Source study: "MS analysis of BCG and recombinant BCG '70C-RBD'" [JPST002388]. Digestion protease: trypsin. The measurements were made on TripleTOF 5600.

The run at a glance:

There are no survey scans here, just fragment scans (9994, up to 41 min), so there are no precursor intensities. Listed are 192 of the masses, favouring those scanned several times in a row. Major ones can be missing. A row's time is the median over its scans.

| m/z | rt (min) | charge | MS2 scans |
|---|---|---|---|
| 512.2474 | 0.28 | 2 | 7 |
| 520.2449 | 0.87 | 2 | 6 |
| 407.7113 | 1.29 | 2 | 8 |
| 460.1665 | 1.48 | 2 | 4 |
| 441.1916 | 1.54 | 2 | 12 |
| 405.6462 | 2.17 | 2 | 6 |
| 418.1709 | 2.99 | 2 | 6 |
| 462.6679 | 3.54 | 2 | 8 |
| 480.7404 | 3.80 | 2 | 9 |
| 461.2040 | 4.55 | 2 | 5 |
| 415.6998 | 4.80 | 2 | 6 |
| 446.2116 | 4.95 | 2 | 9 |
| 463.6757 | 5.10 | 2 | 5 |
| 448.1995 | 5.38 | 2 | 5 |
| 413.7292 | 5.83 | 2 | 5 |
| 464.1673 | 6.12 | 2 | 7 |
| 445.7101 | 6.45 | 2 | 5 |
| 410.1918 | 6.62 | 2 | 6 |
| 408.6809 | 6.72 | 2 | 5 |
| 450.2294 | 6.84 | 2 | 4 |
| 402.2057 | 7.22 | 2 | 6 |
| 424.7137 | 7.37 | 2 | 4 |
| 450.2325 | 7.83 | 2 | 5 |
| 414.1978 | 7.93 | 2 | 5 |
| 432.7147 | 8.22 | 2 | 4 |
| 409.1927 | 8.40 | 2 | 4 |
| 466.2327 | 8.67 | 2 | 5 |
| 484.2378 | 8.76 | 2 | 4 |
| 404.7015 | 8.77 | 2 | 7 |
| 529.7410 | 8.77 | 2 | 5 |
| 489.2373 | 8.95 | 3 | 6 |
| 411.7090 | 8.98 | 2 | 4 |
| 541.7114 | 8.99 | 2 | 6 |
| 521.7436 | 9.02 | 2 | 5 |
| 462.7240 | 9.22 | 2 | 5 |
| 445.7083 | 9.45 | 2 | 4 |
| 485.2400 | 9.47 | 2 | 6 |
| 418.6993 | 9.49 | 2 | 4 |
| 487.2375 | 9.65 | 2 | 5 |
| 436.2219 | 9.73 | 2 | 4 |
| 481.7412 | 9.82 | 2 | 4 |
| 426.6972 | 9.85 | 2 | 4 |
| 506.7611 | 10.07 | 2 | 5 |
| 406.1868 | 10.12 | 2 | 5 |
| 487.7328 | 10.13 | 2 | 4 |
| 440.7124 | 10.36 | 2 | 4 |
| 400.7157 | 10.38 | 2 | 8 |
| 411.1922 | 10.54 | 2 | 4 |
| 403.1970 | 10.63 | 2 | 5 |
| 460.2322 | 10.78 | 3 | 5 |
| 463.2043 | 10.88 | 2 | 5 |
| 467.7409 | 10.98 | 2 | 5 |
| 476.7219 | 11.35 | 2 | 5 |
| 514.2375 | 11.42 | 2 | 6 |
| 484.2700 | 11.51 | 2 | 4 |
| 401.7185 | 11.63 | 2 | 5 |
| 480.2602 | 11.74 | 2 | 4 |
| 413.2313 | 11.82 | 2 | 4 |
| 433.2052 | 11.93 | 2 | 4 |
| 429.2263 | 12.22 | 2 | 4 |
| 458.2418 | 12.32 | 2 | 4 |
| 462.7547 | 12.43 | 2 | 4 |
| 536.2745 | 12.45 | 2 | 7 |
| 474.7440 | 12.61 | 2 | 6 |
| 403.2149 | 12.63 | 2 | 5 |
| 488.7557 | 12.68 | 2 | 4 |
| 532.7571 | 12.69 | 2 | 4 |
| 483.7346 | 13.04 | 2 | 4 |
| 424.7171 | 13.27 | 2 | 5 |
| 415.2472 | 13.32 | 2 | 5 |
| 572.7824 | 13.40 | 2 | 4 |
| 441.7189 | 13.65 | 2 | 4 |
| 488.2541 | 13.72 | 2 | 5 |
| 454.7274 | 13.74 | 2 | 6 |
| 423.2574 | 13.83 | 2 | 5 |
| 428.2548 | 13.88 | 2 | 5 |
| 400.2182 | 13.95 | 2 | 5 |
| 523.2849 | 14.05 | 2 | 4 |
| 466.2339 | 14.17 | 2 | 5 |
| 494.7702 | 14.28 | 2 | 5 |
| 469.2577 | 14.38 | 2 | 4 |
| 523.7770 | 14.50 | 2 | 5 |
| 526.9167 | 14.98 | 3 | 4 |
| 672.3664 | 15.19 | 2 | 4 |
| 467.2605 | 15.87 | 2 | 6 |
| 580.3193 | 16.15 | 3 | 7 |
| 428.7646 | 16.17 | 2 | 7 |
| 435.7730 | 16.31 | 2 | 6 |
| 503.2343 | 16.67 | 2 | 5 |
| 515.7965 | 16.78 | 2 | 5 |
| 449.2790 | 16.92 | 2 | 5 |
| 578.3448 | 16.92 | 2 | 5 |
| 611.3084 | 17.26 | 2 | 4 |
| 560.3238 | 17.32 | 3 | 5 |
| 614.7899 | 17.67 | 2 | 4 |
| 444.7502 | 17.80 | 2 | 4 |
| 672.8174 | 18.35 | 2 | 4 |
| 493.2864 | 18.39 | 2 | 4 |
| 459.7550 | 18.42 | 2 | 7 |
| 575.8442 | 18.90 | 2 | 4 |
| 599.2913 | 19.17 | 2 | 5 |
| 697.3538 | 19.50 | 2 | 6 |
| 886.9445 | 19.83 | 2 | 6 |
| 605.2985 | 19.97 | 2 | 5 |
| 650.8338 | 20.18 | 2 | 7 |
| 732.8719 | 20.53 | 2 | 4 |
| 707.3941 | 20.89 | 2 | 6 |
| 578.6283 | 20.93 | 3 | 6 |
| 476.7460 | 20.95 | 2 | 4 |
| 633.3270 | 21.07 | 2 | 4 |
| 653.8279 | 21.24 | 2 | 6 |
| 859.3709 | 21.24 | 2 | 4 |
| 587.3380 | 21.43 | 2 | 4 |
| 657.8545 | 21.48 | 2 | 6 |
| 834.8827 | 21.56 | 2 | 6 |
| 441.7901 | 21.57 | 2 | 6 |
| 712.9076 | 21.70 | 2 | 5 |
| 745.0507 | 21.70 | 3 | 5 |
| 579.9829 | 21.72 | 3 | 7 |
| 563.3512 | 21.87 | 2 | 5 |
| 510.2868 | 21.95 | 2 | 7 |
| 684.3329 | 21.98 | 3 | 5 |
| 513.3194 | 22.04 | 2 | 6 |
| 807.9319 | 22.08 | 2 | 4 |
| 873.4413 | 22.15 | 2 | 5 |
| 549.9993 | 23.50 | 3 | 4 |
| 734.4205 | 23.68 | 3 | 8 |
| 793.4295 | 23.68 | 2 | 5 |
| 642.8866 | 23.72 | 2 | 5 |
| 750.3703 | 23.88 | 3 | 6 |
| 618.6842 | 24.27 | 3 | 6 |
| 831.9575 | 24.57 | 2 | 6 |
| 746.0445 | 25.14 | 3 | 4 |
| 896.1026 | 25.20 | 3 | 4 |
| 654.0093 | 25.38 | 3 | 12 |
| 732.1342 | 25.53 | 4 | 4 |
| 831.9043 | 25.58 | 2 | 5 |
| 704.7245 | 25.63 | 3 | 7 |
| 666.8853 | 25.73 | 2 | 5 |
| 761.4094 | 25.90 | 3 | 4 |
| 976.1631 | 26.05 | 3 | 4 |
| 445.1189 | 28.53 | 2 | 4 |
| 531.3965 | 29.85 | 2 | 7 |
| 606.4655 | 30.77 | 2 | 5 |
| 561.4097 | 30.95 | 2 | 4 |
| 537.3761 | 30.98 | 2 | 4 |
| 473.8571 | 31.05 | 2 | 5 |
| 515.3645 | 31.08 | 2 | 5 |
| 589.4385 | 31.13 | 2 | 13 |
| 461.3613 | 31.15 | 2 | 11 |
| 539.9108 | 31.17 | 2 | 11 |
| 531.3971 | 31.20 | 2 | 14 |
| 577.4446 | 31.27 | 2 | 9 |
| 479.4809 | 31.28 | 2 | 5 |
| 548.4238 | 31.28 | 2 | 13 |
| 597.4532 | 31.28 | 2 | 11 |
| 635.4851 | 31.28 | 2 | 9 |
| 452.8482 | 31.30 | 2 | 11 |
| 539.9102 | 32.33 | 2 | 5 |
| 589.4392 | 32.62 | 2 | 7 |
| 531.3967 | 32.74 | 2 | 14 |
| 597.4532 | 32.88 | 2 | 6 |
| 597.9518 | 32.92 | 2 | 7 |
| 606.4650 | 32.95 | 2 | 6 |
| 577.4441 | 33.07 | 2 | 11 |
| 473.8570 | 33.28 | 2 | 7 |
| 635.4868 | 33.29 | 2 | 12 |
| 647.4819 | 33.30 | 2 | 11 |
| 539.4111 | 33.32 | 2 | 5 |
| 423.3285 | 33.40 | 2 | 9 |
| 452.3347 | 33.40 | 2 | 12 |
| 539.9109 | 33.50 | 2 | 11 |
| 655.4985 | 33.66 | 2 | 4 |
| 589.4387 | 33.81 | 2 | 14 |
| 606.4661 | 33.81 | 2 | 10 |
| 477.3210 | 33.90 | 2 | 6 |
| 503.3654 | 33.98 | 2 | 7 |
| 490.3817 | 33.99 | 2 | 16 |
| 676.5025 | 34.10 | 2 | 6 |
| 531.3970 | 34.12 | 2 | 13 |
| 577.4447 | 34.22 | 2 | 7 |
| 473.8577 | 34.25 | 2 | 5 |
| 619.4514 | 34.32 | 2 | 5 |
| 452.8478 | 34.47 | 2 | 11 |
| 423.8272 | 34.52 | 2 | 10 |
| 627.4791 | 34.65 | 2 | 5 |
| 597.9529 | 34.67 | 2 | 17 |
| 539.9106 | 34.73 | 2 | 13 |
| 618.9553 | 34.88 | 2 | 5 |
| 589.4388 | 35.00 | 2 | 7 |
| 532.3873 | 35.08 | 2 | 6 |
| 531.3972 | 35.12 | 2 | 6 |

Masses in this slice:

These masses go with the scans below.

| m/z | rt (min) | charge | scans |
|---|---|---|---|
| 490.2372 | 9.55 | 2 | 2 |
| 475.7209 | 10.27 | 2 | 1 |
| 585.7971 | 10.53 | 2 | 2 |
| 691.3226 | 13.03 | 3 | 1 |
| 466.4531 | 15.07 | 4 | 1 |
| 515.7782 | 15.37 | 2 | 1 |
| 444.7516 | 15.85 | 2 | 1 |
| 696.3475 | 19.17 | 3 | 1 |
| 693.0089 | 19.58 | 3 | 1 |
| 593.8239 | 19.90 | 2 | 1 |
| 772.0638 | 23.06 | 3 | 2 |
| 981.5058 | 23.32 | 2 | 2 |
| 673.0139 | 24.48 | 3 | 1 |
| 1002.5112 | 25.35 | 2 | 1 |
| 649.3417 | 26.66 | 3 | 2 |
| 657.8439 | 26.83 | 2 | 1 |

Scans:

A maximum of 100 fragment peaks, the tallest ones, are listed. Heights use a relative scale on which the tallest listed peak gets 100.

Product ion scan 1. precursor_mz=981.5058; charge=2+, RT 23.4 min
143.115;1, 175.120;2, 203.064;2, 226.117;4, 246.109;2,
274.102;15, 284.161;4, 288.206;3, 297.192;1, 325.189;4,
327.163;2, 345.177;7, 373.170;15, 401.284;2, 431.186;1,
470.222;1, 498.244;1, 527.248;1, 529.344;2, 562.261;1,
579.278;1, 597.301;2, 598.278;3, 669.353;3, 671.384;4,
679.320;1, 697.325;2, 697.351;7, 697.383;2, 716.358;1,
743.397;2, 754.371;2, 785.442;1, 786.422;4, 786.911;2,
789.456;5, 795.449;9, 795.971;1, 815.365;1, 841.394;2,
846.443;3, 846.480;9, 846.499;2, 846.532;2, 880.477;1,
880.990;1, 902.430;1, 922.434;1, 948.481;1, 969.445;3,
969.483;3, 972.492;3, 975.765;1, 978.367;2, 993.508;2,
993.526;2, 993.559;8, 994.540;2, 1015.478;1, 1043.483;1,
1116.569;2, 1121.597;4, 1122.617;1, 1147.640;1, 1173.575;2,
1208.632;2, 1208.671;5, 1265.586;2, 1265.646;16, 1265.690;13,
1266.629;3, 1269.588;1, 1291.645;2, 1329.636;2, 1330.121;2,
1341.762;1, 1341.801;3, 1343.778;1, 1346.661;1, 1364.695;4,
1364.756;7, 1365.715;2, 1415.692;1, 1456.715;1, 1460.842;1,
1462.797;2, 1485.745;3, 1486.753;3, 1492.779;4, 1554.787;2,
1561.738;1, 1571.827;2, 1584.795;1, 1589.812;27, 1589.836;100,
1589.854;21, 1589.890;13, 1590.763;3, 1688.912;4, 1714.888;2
Sequence: SDAVPQVGSQFGPYQLLR - 99%
Fragment matches: 1589.836 -> y14, 1265.646 -> y11, 274.102 -> b3, 373.170 -> b4, 846.480 -> y7, 993.559 -> y8, 345.177 -> a4, 697.351 -> b7, 1364.756 -> y12, 789.456 -> y6, 325.189 -> internal VPQ, 226.117 -> internal PQ, 1688.912 -> y15, 786.422 -> y14-H2O(2+), 1121.597 -> y9, 1492.779 -> y13, 669.353 -> a7, 1266.629 -> y11+i, 969.445 -> b10, 288.206 -> y2, 972.492 -> precursor-H2O(2+), 598.278 -> b6, 175.120 -> y1, 1208.632 -> y10, 841.394 -> b9, 754.371 -> b8, 786.911 -> y14-NH3(2+), 1173.575 -> b12, 1571.827 -> y14-H2O, 246.109 -> a3, 401.284 -> y3, 529.344 -> y4, 203.064 -> b2, 597.301 -> internal PQVGSQ, 470.222 -> b5, 1561.738 -> b15, 880.477 -> y16(2+), 1122.617 -> y9+i, 679.320 -> b7-H2O, 880.990 -> y16(2+)+i

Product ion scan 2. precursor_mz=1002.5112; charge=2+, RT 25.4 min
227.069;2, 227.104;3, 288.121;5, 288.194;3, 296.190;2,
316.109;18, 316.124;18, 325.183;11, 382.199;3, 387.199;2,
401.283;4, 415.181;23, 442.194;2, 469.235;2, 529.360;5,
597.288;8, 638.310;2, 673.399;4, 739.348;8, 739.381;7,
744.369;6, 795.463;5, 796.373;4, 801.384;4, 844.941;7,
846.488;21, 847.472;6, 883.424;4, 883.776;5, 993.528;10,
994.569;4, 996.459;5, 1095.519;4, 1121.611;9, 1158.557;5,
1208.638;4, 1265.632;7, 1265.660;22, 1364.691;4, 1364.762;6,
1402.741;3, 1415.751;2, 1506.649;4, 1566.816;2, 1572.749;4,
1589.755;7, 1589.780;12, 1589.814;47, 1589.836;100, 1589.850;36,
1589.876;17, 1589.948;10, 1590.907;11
Against scan 1, the neutral mass is about 42.01 Da heavier. The peaks in common include that scan's y3, y7, y9, y10, y11, y12 and y14. Shifted by that mass: scan 1's b3 to 316.109, b4 to 415.181, b7 to 739.348, b8 to 796.373, b9 to 883.424.
Sequence: (ac)-SDAVPQVGSQFGPYQLLR - 99%
Fragment matches: 1589.850 -> y14, 415.181 -> b4, 1265.660 -> y11, 846.488 -> y7, 316.109 -> b3, 325.183 -> internal VPQ, 993.528 -> y8, 1121.611 -> y9, 739.348 -> b7, 597.288 -> internal PQVGSQ, 844.941 -> y15(2+), 1364.762 -> y12, 1158.557 -> b11, 288.121 -> a3, 529.360 -> y4, 883.424 -> b9, 401.283 -> y3, 1208.638 -> y10, 796.373 -> b8, 288.194 -> y2, 227.069 -> b2-H2O, 469.235 -> internal PQVGS

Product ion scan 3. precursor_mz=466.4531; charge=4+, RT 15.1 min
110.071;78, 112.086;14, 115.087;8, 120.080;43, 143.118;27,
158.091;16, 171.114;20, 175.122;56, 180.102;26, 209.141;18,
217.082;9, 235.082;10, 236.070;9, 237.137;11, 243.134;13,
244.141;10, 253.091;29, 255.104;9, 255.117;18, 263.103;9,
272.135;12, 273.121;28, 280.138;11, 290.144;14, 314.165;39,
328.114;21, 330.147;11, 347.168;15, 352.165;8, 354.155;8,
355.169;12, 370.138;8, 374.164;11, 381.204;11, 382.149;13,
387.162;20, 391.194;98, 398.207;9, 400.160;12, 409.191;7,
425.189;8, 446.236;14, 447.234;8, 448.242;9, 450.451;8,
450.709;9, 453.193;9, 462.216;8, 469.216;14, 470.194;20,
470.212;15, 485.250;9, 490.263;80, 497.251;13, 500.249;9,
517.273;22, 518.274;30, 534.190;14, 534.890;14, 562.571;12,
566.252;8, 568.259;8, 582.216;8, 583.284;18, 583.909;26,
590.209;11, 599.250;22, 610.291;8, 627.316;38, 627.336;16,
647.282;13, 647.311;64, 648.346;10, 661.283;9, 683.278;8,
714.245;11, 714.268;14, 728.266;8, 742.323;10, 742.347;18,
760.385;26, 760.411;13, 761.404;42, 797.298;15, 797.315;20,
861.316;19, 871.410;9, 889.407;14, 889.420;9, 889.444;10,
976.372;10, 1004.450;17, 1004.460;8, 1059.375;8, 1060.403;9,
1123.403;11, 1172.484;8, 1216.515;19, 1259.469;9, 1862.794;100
Sequence: LM(ox)DRDPDDFDHVTDR - 99%
Fragment matches: 1862.794 -> precursor, 391.194 -> y3, 490.263 -> y4, 110.071 -> Imm-H, 175.122 -> y1, 120.080 -> Imm-F, 314.165 -> y5(2+), 627.316 -> y5, 273.121 -> y2-NH3, 583.909 -> y14(3+), 328.114 -> internal DPD, 387.162 -> internal DRD, 1216.515 -> y10, 742.347 -> y6, 583.284 -> b5-CH4SO, 1004.450 -> y8, 158.091 -> y1-NH3, 290.144 -> y2, 534.190 -> internal M(ox)DRD, 112.086 -> Imm-R-NH3, 534.890 -> y13(3+), 647.282 -> b5, 400.160 -> internal FDH, 272.135 -> y2-H2O, 374.164 -> y3-NH3, 590.209 -> internal PDDFD, 450.709 -> precursor-CH4SO(4+)+i, 871.410 -> y7-H2O, 889.420 -> y7, 450.451 -> precursor-CH4SO(4+), 610.291 -> y5-NH3, 352.165 -> internal DHV, 1172.484 -> b10-CH4SO

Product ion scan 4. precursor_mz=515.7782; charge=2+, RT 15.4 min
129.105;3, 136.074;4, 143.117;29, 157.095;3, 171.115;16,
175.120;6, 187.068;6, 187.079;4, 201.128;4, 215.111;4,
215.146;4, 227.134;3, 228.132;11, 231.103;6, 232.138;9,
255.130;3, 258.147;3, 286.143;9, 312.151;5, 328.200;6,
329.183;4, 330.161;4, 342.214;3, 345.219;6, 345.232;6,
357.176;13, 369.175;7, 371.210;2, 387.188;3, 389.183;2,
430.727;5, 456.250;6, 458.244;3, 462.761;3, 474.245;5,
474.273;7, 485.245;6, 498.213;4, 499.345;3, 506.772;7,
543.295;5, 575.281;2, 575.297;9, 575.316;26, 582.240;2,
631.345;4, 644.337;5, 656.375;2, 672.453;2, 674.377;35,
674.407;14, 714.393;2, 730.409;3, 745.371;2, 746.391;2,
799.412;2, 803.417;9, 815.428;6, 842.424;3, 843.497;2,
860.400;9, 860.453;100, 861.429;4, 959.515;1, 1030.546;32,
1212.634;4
Sequence: AVGEVTEIGR - 99%
Fragment matches: 860.453 -> y8, 674.377 -> y6, 1030.546 -> precursor, 143.117 -> a2, 575.316 -> y5, 171.115 -> b2, 357.176 -> b4, 228.132 -> b3, 803.417 -> y7, 232.138 -> y2, 286.143 -> internal VGE, 474.273 -> y4, 506.772 -> precursor-H2O(2+), 187.068 -> internal GE, 456.250 -> b5, 175.120 -> y1, 328.200 -> y3-NH3, 345.219 -> y3, 312.151 -> internal EVT-H2O, 430.727 -> y8(2+), 329.183 -> y6-NH3(2+), 330.161 -> internal EVT, 215.111 -> y2-NH3, 387.188 -> internal GEVT, 842.424 -> y8-H2O, 129.105 -> internal VG-CO, 157.095 -> internal VG, 656.375 -> y6-H2O, 799.412 -> b8, 959.515 -> y9

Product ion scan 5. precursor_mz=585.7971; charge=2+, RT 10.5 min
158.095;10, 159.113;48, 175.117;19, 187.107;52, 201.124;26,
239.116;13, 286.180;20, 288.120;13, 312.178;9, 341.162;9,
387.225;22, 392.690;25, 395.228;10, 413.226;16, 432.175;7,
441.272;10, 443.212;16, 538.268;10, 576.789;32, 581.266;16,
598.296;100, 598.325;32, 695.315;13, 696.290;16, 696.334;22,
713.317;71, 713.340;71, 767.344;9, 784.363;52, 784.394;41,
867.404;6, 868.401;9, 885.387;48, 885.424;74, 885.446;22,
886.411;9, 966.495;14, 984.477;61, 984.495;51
Sequence: SVVTADGQTHR - 99%
Fragment matches: 598.296 -> y5, 885.424 -> y8, 713.340 -> y6, 984.477 -> y9, 187.107 -> b2, 784.363 -> y7, 159.113 -> a2, 576.789 -> precursor-H2O(2+), 201.124 -> internal VT, 392.690 -> y7(2+), 387.225 -> b4, 286.180 -> b3, 175.117 -> y1, 413.226 -> y3, 443.212 -> y8(2+), 581.266 -> y5-NH3, 696.290 -> y6-NH3, 966.495 -> y9-H2O, 239.116 -> internal TH, 288.120 -> internal TAD, 695.315 -> y6-H2O, 158.095 -> y1-NH3, 395.228 -> y3-H2O, 312.178 -> y2, 767.344 -> y7-NH3, 868.401 -> y8-NH3, 867.404 -> y8-H2O

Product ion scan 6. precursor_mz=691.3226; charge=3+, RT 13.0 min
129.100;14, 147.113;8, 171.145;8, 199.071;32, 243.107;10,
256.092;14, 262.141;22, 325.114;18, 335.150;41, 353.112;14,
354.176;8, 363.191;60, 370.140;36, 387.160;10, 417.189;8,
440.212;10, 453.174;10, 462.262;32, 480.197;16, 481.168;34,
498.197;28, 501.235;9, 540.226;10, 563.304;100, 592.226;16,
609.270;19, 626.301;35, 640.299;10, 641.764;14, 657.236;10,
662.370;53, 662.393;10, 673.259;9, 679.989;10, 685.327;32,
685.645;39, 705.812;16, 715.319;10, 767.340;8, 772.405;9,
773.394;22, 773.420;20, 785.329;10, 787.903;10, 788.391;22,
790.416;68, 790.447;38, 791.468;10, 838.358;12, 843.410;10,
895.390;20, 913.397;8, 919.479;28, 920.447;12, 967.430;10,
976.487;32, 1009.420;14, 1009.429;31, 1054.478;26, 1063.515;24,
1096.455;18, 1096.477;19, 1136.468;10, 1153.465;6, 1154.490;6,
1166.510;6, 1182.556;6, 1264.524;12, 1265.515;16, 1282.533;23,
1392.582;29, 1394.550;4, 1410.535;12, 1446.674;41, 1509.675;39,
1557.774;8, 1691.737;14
Sequence: no peptide assigned

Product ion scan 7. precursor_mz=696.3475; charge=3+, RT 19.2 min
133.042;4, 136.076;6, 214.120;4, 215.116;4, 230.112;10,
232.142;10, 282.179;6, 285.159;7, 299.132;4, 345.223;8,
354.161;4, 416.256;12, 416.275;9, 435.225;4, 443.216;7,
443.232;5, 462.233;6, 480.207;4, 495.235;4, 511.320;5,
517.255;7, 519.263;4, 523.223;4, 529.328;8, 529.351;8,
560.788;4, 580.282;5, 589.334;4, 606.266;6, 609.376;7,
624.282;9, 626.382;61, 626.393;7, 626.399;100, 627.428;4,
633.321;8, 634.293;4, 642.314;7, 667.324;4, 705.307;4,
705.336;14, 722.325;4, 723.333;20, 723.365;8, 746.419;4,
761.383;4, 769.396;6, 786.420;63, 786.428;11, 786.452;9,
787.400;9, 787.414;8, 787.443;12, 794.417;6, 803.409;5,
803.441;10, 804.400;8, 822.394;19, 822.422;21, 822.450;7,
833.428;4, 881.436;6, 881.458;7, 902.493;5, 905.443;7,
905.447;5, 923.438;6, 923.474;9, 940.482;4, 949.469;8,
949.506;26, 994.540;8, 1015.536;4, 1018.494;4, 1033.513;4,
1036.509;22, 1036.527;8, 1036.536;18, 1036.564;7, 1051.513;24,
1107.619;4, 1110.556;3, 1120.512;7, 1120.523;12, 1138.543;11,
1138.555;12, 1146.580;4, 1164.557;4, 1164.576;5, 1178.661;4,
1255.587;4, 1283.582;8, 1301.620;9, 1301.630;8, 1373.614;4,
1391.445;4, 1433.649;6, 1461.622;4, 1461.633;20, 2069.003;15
Sequence: AN(deam)AQHTVVTQSYC(cam)PLALGR - 95% or ANAQ(deam)HTVVTQSYC(cam)PLALGR - 5%
Positional isomers that this scan does not fully resolve.
Fragment matches, assuming the first: 626.399 -> y6, 949.506 -> y8, 1051.513 -> b10, 822.422 -> b8, 1461.633 -> b13, 723.333 -> b7, 705.336 -> b7-H2O, 416.256 -> y4, 1138.555 -> b11, 1120.523 -> b11-H2O, 786.428 -> y7, 232.142 -> y2, 230.112 -> a3, 1301.620 -> b12, 624.282 -> b6, 923.474 -> b9, 1036.527 -> y9, 345.223 -> y3, 723.365 -> y13-H2O(2+), 529.351 -> y5, 1283.582 -> b12-H2O, 804.400 -> b8-H2O, 633.321 -> y11(2+), 517.255 -> b10-H2O(2+), 642.314 -> b12-H2O(2+), 609.376 -> y6-NH3, 1433.649 -> a13, 136.076 -> Imm-Y, 282.179 -> internal PLA, 794.417 -> a8, 462.233 -> b9(2+), 769.396 -> y7-NH3, 606.266 -> b6-H2O, 1164.576 -> y10, 905.447 -> b9-H2O, 495.235 -> a5, 523.223 -> b5, 1146.580 -> y10-H2O, 215.116 -> y2-NH3, 1018.494 -> y9-H2O, 560.788 -> b11-H2O(2+), 133.042 -> Imm-C(cam), 480.207 -> internal TQSY, 722.325 -> b13-H2O(2+), 1033.513 -> b10-H2O, 1110.556 -> a11

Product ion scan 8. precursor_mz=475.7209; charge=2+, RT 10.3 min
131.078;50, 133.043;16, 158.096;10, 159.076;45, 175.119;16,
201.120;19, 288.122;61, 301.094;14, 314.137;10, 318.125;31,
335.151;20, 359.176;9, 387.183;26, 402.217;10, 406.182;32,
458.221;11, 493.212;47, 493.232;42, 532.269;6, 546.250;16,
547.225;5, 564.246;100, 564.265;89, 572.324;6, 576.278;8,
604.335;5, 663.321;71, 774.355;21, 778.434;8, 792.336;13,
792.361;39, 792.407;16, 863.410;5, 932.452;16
Sequence: SAEVASAC(cam)R - 99%
Fragment matches: 564.265 -> y5, 663.321 -> y6, 288.122 -> b3, 131.078 -> a2, 493.212 -> y4, 159.076 -> b2, 792.361 -> y7, 406.182 -> y3, 318.125 -> y2-NH3, 387.183 -> b4, 774.355 -> y7-H2O, 335.151 -> y2, 133.043 -> Imm-C(cam), 175.119 -> y1, 546.250 -> y5-H2O, 458.221 -> b5, 158.096 -> y1-NH3, 547.225 -> y5-NH3, 863.410 -> y8

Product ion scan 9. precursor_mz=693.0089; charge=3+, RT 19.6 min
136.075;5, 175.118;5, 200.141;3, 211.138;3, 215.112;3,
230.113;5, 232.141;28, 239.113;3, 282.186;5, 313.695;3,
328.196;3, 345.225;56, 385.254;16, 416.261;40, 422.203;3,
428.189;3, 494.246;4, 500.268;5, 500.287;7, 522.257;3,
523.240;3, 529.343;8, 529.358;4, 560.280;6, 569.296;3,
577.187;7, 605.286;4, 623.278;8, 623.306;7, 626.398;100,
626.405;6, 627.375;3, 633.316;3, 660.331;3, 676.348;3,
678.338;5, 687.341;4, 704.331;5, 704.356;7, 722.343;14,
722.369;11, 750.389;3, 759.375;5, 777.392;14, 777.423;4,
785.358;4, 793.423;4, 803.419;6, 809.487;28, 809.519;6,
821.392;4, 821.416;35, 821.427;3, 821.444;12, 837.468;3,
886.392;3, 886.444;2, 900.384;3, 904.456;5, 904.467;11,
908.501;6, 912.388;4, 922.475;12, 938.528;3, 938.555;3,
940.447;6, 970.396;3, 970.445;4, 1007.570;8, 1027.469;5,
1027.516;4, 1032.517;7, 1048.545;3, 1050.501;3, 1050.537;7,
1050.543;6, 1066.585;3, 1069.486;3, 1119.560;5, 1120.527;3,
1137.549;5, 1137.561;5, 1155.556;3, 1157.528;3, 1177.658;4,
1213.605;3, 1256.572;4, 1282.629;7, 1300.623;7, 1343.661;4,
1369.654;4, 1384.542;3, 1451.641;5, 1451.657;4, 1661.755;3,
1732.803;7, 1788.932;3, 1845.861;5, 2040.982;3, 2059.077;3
Compared with scan 7, the neutral mass is about 10.02 Da lighter. Recurring here: that scan's y2, y3, y4, y5 and y6. Shifted by that mass: that scan's b13 to 1451.641.
Sequence: ANAQHTVVTQSYC(triox)PLALGR - 90%
Fragment matches: 626.398 -> y6, 345.225 -> y3, 416.261 -> y4, 232.141 -> y2, 777.392 -> y7, 922.475 -> b9, 722.369 -> b7, 904.467 -> b9-H2O, 529.343 -> y5, 623.278 -> b6, 1300.623 -> b12, 1032.517 -> b10-H2O, 1050.537 -> b10, 704.356 -> b7-H2O, 1732.803 -> b16, 1282.629 -> b12-H2O, 560.280 -> b11-H2O(2+), 803.419 -> b8-H2O, 940.447 -> y8, 1137.549 -> y10-H2O, 1027.469 -> y9, 136.075 -> Imm-Y, 1845.861 -> b17, 1451.641 -> b13, 175.118 -> y1, 678.338 -> y12(2+), 1137.561 -> b11, 282.186 -> internal PLA, 1119.560 -> b11-H2O, 230.113 -> internal TQ, 793.423 -> a8, 1256.572 -> y11, 687.341 -> precursor-NH3(3+), 605.286 -> b6-H2O, 494.246 -> a5, 569.296 -> b11(2+), 328.196 -> y3-NH3, 1155.556 -> y10, 522.257 -> b5, 821.427 -> b8, 1661.755 -> b15, 215.112 -> y2-NH3, 239.113 -> b3-H2O, 1120.527 -> b11-NH3, 313.695 -> y6(2+)

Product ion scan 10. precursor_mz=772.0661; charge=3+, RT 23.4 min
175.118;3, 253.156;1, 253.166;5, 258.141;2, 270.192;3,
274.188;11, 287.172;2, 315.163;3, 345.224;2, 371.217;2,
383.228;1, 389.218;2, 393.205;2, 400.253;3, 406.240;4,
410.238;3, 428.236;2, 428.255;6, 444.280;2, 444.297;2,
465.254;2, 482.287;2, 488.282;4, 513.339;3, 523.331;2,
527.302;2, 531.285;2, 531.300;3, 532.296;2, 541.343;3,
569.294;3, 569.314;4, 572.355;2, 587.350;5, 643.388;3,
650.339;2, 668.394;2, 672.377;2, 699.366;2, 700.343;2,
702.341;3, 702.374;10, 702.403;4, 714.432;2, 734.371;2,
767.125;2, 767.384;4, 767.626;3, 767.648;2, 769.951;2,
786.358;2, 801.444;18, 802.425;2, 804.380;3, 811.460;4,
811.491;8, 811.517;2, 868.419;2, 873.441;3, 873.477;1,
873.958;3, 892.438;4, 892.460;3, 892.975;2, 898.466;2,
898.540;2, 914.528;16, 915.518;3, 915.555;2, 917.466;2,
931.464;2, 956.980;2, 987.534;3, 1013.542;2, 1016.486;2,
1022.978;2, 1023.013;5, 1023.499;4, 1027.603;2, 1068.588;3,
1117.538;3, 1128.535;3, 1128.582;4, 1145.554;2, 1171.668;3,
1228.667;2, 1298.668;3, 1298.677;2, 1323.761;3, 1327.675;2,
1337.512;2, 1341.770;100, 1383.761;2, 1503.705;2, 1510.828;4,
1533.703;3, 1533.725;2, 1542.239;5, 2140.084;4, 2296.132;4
Sequence: IRPSDVYRPIGEVWDEINR - 90%
Fragment matches: 1023.013 -> y17(2+), 253.166 -> b2-NH3, 2140.084 -> b18, 569.314 -> b5, 1023.499 -> y17(2+)+i, 270.192 -> b2, 175.118 -> y1, 987.534 -> b8, 873.441 -> y14(2+), 1117.538 -> y9, 892.460 -> b15(2+), 531.285 -> y4, 931.464 -> y7, 956.980 -> b16(2+), 1383.761 -> b12, 892.975 -> b15(2+)+i, 1013.542 -> b17(2+), 1327.675 -> y11, 650.339 -> b6-H2O, 668.394 -> b6, 734.371 -> y18(3+)
Likely interfering peptide: SSGNSSLGIIVGIDDSPAAQVAVR, 3+, precursor 771.74. Ions: 274.188 -> y2, 345.224 -> y3, 444.297 -> y4, 572.355 -> y5, 643.388 -> y6, 714.432 -> y7, 811.491 -> y8, 1298.668 -> y13, 1510.828 -> y15

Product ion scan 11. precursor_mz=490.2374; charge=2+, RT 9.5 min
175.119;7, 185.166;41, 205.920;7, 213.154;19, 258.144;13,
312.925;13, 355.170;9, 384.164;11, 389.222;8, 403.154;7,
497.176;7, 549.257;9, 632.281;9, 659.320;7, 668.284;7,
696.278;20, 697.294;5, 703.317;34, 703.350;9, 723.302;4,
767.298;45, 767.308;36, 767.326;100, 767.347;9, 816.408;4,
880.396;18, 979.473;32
Sequence: VIAM(ox)C(cam)NQK - 99%
Fragment matches: 767.326 -> y6, 185.166 -> a2, 703.317 -> y6-CH4SO, 979.473 -> precursor, 696.278 -> y5, 213.154 -> b2, 880.396 -> y7, 258.144 -> y2-NH3, 384.164 -> y6(2+), 632.281 -> y5-CH4SO, 549.257 -> y4, 389.222 -> y3, 816.408 -> y7-CH4SO

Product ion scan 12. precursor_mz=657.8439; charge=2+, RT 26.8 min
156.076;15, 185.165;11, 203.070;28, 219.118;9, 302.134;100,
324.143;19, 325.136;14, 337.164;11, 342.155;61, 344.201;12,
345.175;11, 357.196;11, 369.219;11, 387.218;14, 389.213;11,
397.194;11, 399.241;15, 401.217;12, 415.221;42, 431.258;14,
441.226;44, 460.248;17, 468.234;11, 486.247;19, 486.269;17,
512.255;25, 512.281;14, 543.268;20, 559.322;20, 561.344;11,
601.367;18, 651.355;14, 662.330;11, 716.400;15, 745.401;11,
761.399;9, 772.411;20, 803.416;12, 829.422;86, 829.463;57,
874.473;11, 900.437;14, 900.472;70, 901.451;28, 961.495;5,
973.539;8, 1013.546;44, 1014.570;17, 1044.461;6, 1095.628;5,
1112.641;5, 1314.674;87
Sequence: SDVLAGLFAVWH - 99%
Fragment matches: 302.134 -> b3, 1314.674 -> precursor, 829.422 -> y7, 900.472 -> y8, 342.155 -> y2, 1013.546 -> y9, 441.226 -> y3, 415.221 -> b4, 203.070 -> b2, 512.255 -> y4, 543.268 -> b6, 772.411 -> y6, 324.143 -> y2-H2O, 486.247 -> b5, 156.076 -> y1, 387.218 -> a4, 431.258 -> internal LFAV, 803.416 -> b8, 468.234 -> b5-H2O, 389.213 -> internal AGLF, 874.473 -> b9, 357.196 -> internal AVW, 397.194 -> b4-H2O, 973.539 -> b10, 1112.641 -> y10

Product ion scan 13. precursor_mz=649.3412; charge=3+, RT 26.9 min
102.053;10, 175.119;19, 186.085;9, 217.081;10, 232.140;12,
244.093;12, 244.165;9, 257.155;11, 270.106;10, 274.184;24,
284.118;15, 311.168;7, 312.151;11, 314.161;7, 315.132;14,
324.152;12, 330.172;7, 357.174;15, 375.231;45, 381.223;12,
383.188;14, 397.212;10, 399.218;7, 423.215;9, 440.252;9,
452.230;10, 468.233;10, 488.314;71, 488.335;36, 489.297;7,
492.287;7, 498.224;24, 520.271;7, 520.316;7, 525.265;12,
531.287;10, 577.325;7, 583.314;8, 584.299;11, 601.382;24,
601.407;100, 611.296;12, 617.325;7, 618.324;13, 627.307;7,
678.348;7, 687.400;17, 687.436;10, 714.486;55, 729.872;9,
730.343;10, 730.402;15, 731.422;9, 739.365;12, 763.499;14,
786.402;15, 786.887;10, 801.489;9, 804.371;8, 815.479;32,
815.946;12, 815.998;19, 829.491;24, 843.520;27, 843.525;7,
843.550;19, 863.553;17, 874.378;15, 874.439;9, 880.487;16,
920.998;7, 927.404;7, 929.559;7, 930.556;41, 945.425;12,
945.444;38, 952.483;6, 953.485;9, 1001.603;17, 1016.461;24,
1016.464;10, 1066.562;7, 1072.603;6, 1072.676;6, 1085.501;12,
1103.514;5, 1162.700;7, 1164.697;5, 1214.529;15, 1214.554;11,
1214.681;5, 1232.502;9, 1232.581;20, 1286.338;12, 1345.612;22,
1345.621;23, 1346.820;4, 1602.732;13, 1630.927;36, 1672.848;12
Sequence: GGELLM(ox)DAAAASELLLTVR - 90%
Fragment matches: 601.407 -> y5, 488.314 -> y4, 714.486 -> y6, 375.231 -> y3, 930.556 -> y8, 945.444 -> b10, 274.184 -> y2, 1345.621 -> b14, 1232.581 -> b13, 175.119 -> y1, 1001.603 -> y9, 357.174 -> b4, 786.402 -> y15-H2O(2+), 874.378 -> b9, 1214.529 -> b13-H2O, 739.365 -> b8-CH4SO, 244.093 -> b3, 1085.501 -> b12-H2O, 1672.848 -> b17, 257.155 -> y2-NH3, 102.053 -> Imm-E, 217.081 -> internal SE, 452.230 -> b5-H2O, 786.887 -> y15-NH3(2+), 1016.464 -> b11, 729.872 -> y14-H2O(2+), 843.525 -> y7, 927.404 -> b10-H2O, 492.287 -> y9-H2O(2+), 1072.603 -> y10, 1103.514 -> b12, 1214.681 -> y12

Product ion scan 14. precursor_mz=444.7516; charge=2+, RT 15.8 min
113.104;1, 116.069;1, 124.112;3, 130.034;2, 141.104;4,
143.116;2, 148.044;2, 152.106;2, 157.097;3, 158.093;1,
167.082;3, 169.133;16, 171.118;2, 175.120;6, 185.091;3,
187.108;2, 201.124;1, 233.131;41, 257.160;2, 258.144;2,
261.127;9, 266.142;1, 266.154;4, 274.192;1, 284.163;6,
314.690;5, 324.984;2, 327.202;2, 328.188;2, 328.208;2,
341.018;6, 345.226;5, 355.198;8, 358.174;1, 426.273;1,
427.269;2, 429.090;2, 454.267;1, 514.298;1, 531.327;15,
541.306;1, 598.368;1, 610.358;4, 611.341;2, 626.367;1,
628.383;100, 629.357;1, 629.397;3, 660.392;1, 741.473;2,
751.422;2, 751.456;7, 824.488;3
Sequence: M(ox)LPSVAVR - 99%
Fragment matches: 628.383 -> y6, 233.131 -> a2, 531.327 -> y5, 261.127 -> b2, 355.198 -> internal PSVA, 284.163 -> internal PSV, 175.120 -> y1, 345.226 -> y3, 314.690 -> y6(2+), 266.154 -> internal PSV-H2O, 610.358 -> y6-H2O, 185.091 -> internal PS, 167.082 -> internal PS-H2O, 629.397 -> y6+i, 157.097 -> internal PS-CO, 611.341 -> y6-NH3, 257.160 -> y2-NH3, 187.108 -> internal SV, 258.144 -> internal SVA, 427.269 -> y4-NH3, 741.473 -> y7, 274.192 -> y2, 158.093 -> y1-NH3, 358.174 -> b3, 454.267 -> internal PSVAV, 514.298 -> y5-NH3

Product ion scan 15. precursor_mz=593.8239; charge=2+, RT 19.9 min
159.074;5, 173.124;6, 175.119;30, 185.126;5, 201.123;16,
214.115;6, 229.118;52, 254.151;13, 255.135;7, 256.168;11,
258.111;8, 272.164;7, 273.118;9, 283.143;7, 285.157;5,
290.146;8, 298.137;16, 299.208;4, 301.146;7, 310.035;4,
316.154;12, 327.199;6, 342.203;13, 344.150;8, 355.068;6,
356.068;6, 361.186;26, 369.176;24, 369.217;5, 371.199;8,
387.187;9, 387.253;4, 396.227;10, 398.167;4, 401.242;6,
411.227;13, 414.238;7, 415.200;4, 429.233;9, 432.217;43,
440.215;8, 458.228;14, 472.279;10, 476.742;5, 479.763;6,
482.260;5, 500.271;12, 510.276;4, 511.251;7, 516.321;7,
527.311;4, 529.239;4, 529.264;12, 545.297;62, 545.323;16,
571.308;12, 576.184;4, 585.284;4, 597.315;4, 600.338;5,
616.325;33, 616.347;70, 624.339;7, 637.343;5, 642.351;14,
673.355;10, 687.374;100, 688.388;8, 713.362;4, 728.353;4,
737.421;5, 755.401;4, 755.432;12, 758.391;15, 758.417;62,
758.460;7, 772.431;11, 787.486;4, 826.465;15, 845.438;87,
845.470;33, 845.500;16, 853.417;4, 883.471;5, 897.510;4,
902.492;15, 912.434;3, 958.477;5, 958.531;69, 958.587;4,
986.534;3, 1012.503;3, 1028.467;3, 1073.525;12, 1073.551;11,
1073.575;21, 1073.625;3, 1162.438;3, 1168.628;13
Sequence: IDLSAAALAADR - 99%
Fragment matches: 687.374 -> y7, 845.438 -> y9, 616.347 -> y6, 958.531 -> y10, 758.417 -> y8, 545.297 -> y5, 229.118 -> b2, 432.217 -> y4, 175.119 -> y1, 361.186 -> y3, 201.123 -> a2, 298.137 -> internal DLS-H2O, 826.465 -> b9, 642.351 -> b7, 342.203 -> b3, 254.151 -> internal LSA-H2O, 411.227 -> b4-H2O, 755.432 -> b8, 316.154 -> internal DLS, 500.271 -> b5, 571.308 -> b6, 256.168 -> internal AAL, 1073.551 -> y11, 472.279 -> a5, 273.118 -> y2-NH3, 387.187 -> internal DLSA, 429.233 -> b4, 344.150 -> y3-NH3, 688.388 -> y7+i, 258.111 -> internal AAD, 290.146 -> y2, 371.199 -> y8-NH3(2+), 272.164 -> internal LSA, 624.339 -> b7-H2O, 301.146 -> internal SAAA, 401.242 -> a4, 327.199 -> internal AAAL, 479.763 -> y10(2+), 214.115 -> internal AAA, 482.260 -> b5-H2O, 737.421 -> b8-H2O, 159.074 -> internal SA, 185.126 -> internal AL, 415.200 -> y4-NH3, 897.510 -> b10, 1012.503 -> b11

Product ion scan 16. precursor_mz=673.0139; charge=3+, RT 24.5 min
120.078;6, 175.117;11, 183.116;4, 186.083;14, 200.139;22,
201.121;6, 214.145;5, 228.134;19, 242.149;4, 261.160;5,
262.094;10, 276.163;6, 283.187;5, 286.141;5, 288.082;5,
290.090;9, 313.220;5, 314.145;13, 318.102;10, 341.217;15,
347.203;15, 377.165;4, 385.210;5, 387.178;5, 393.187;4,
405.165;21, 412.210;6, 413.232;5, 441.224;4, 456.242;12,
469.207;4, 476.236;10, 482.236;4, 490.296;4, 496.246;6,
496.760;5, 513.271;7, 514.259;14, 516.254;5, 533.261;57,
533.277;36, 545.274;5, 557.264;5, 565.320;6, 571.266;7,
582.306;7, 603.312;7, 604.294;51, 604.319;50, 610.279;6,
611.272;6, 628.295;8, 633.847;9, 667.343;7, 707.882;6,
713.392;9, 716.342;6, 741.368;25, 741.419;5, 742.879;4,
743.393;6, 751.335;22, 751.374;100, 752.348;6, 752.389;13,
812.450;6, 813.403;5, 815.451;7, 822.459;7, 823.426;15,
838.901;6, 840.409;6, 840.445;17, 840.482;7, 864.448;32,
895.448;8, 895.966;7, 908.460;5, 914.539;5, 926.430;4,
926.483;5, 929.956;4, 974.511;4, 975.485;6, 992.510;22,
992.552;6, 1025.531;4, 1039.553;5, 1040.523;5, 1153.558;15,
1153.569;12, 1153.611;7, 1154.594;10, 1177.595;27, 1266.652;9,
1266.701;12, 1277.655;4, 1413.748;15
Sequence: NLLDDGLVGQQLFAGEATR - 99%
Fragment matches: 751.374 -> y7, 533.261 -> y5, 604.294 -> y6, 864.448 -> y8, 1177.595 -> y11, 741.368 -> b7, 200.139 -> a2, 992.510 -> y9, 228.134 -> b2, 840.445 -> b8, 823.426 -> b8-NH3, 1413.748 -> b13, 341.217 -> b3, 347.203 -> y3, 186.083 -> internal GQ, 752.389 -> y7+i, 314.145 -> internal GQQ, 1153.569 -> b11, 456.242 -> b4, 175.117 -> y1, 476.236 -> y4, 1266.652 -> b12, 628.295 -> b6, 895.448 -> y17(2+), 667.343 -> precursor-NH3(3+), 571.266 -> b5, 276.163 -> y2, 120.078 -> Imm-F, 611.272 -> b6-NH3, 812.450 -> a8, 975.485 -> y9-NH3, 610.279 -> b6-H2O, 838.901 -> y16(2+), 286.141 -> internal DGL, 385.210 -> internal DGLV, 516.254 -> y5-NH3, 261.160 -> internal LF, 288.082 -> internal DDG, 313.220 -> a3, 496.760 -> y9(2+), 242.149 -> internal QL, 1025.531 -> b10, 974.511 -> y9-H2O

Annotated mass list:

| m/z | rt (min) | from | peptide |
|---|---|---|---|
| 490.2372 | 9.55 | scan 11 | VIAM(ox)C(cam)NQK |
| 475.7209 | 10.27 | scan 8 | SAEVASAC(cam)R |
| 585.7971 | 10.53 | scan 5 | SVVTADGQTHR |
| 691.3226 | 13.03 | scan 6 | no label |
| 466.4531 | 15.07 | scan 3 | LM(ox)DRDPDDFDHVTDR |
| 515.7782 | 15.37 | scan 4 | AVGEVTEIGR |
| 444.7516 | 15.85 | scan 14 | M(ox)LPSVAVR |
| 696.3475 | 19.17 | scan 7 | AN(deam)AQHTVVTQSYC(cam)PLALGR (site uncertain) |
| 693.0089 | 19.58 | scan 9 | ANAQHTVVTQSYC(triox)PLALGR |
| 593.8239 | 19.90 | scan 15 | IDLSAAALAADR |
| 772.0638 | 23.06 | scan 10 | IRPSDVYRPIGEVWDEINR |
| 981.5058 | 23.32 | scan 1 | SDAVPQVGSQFGPYQLLR |
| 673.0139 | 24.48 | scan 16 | NLLDDGLVGQQLFAGEATR |
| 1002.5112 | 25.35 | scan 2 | (ac)-SDAVPQVGSQFGPYQLLR |
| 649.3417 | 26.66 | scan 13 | GGELLM(ox)DAAAASELLLTVR |
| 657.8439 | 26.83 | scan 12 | SDVLAGLFAVWH |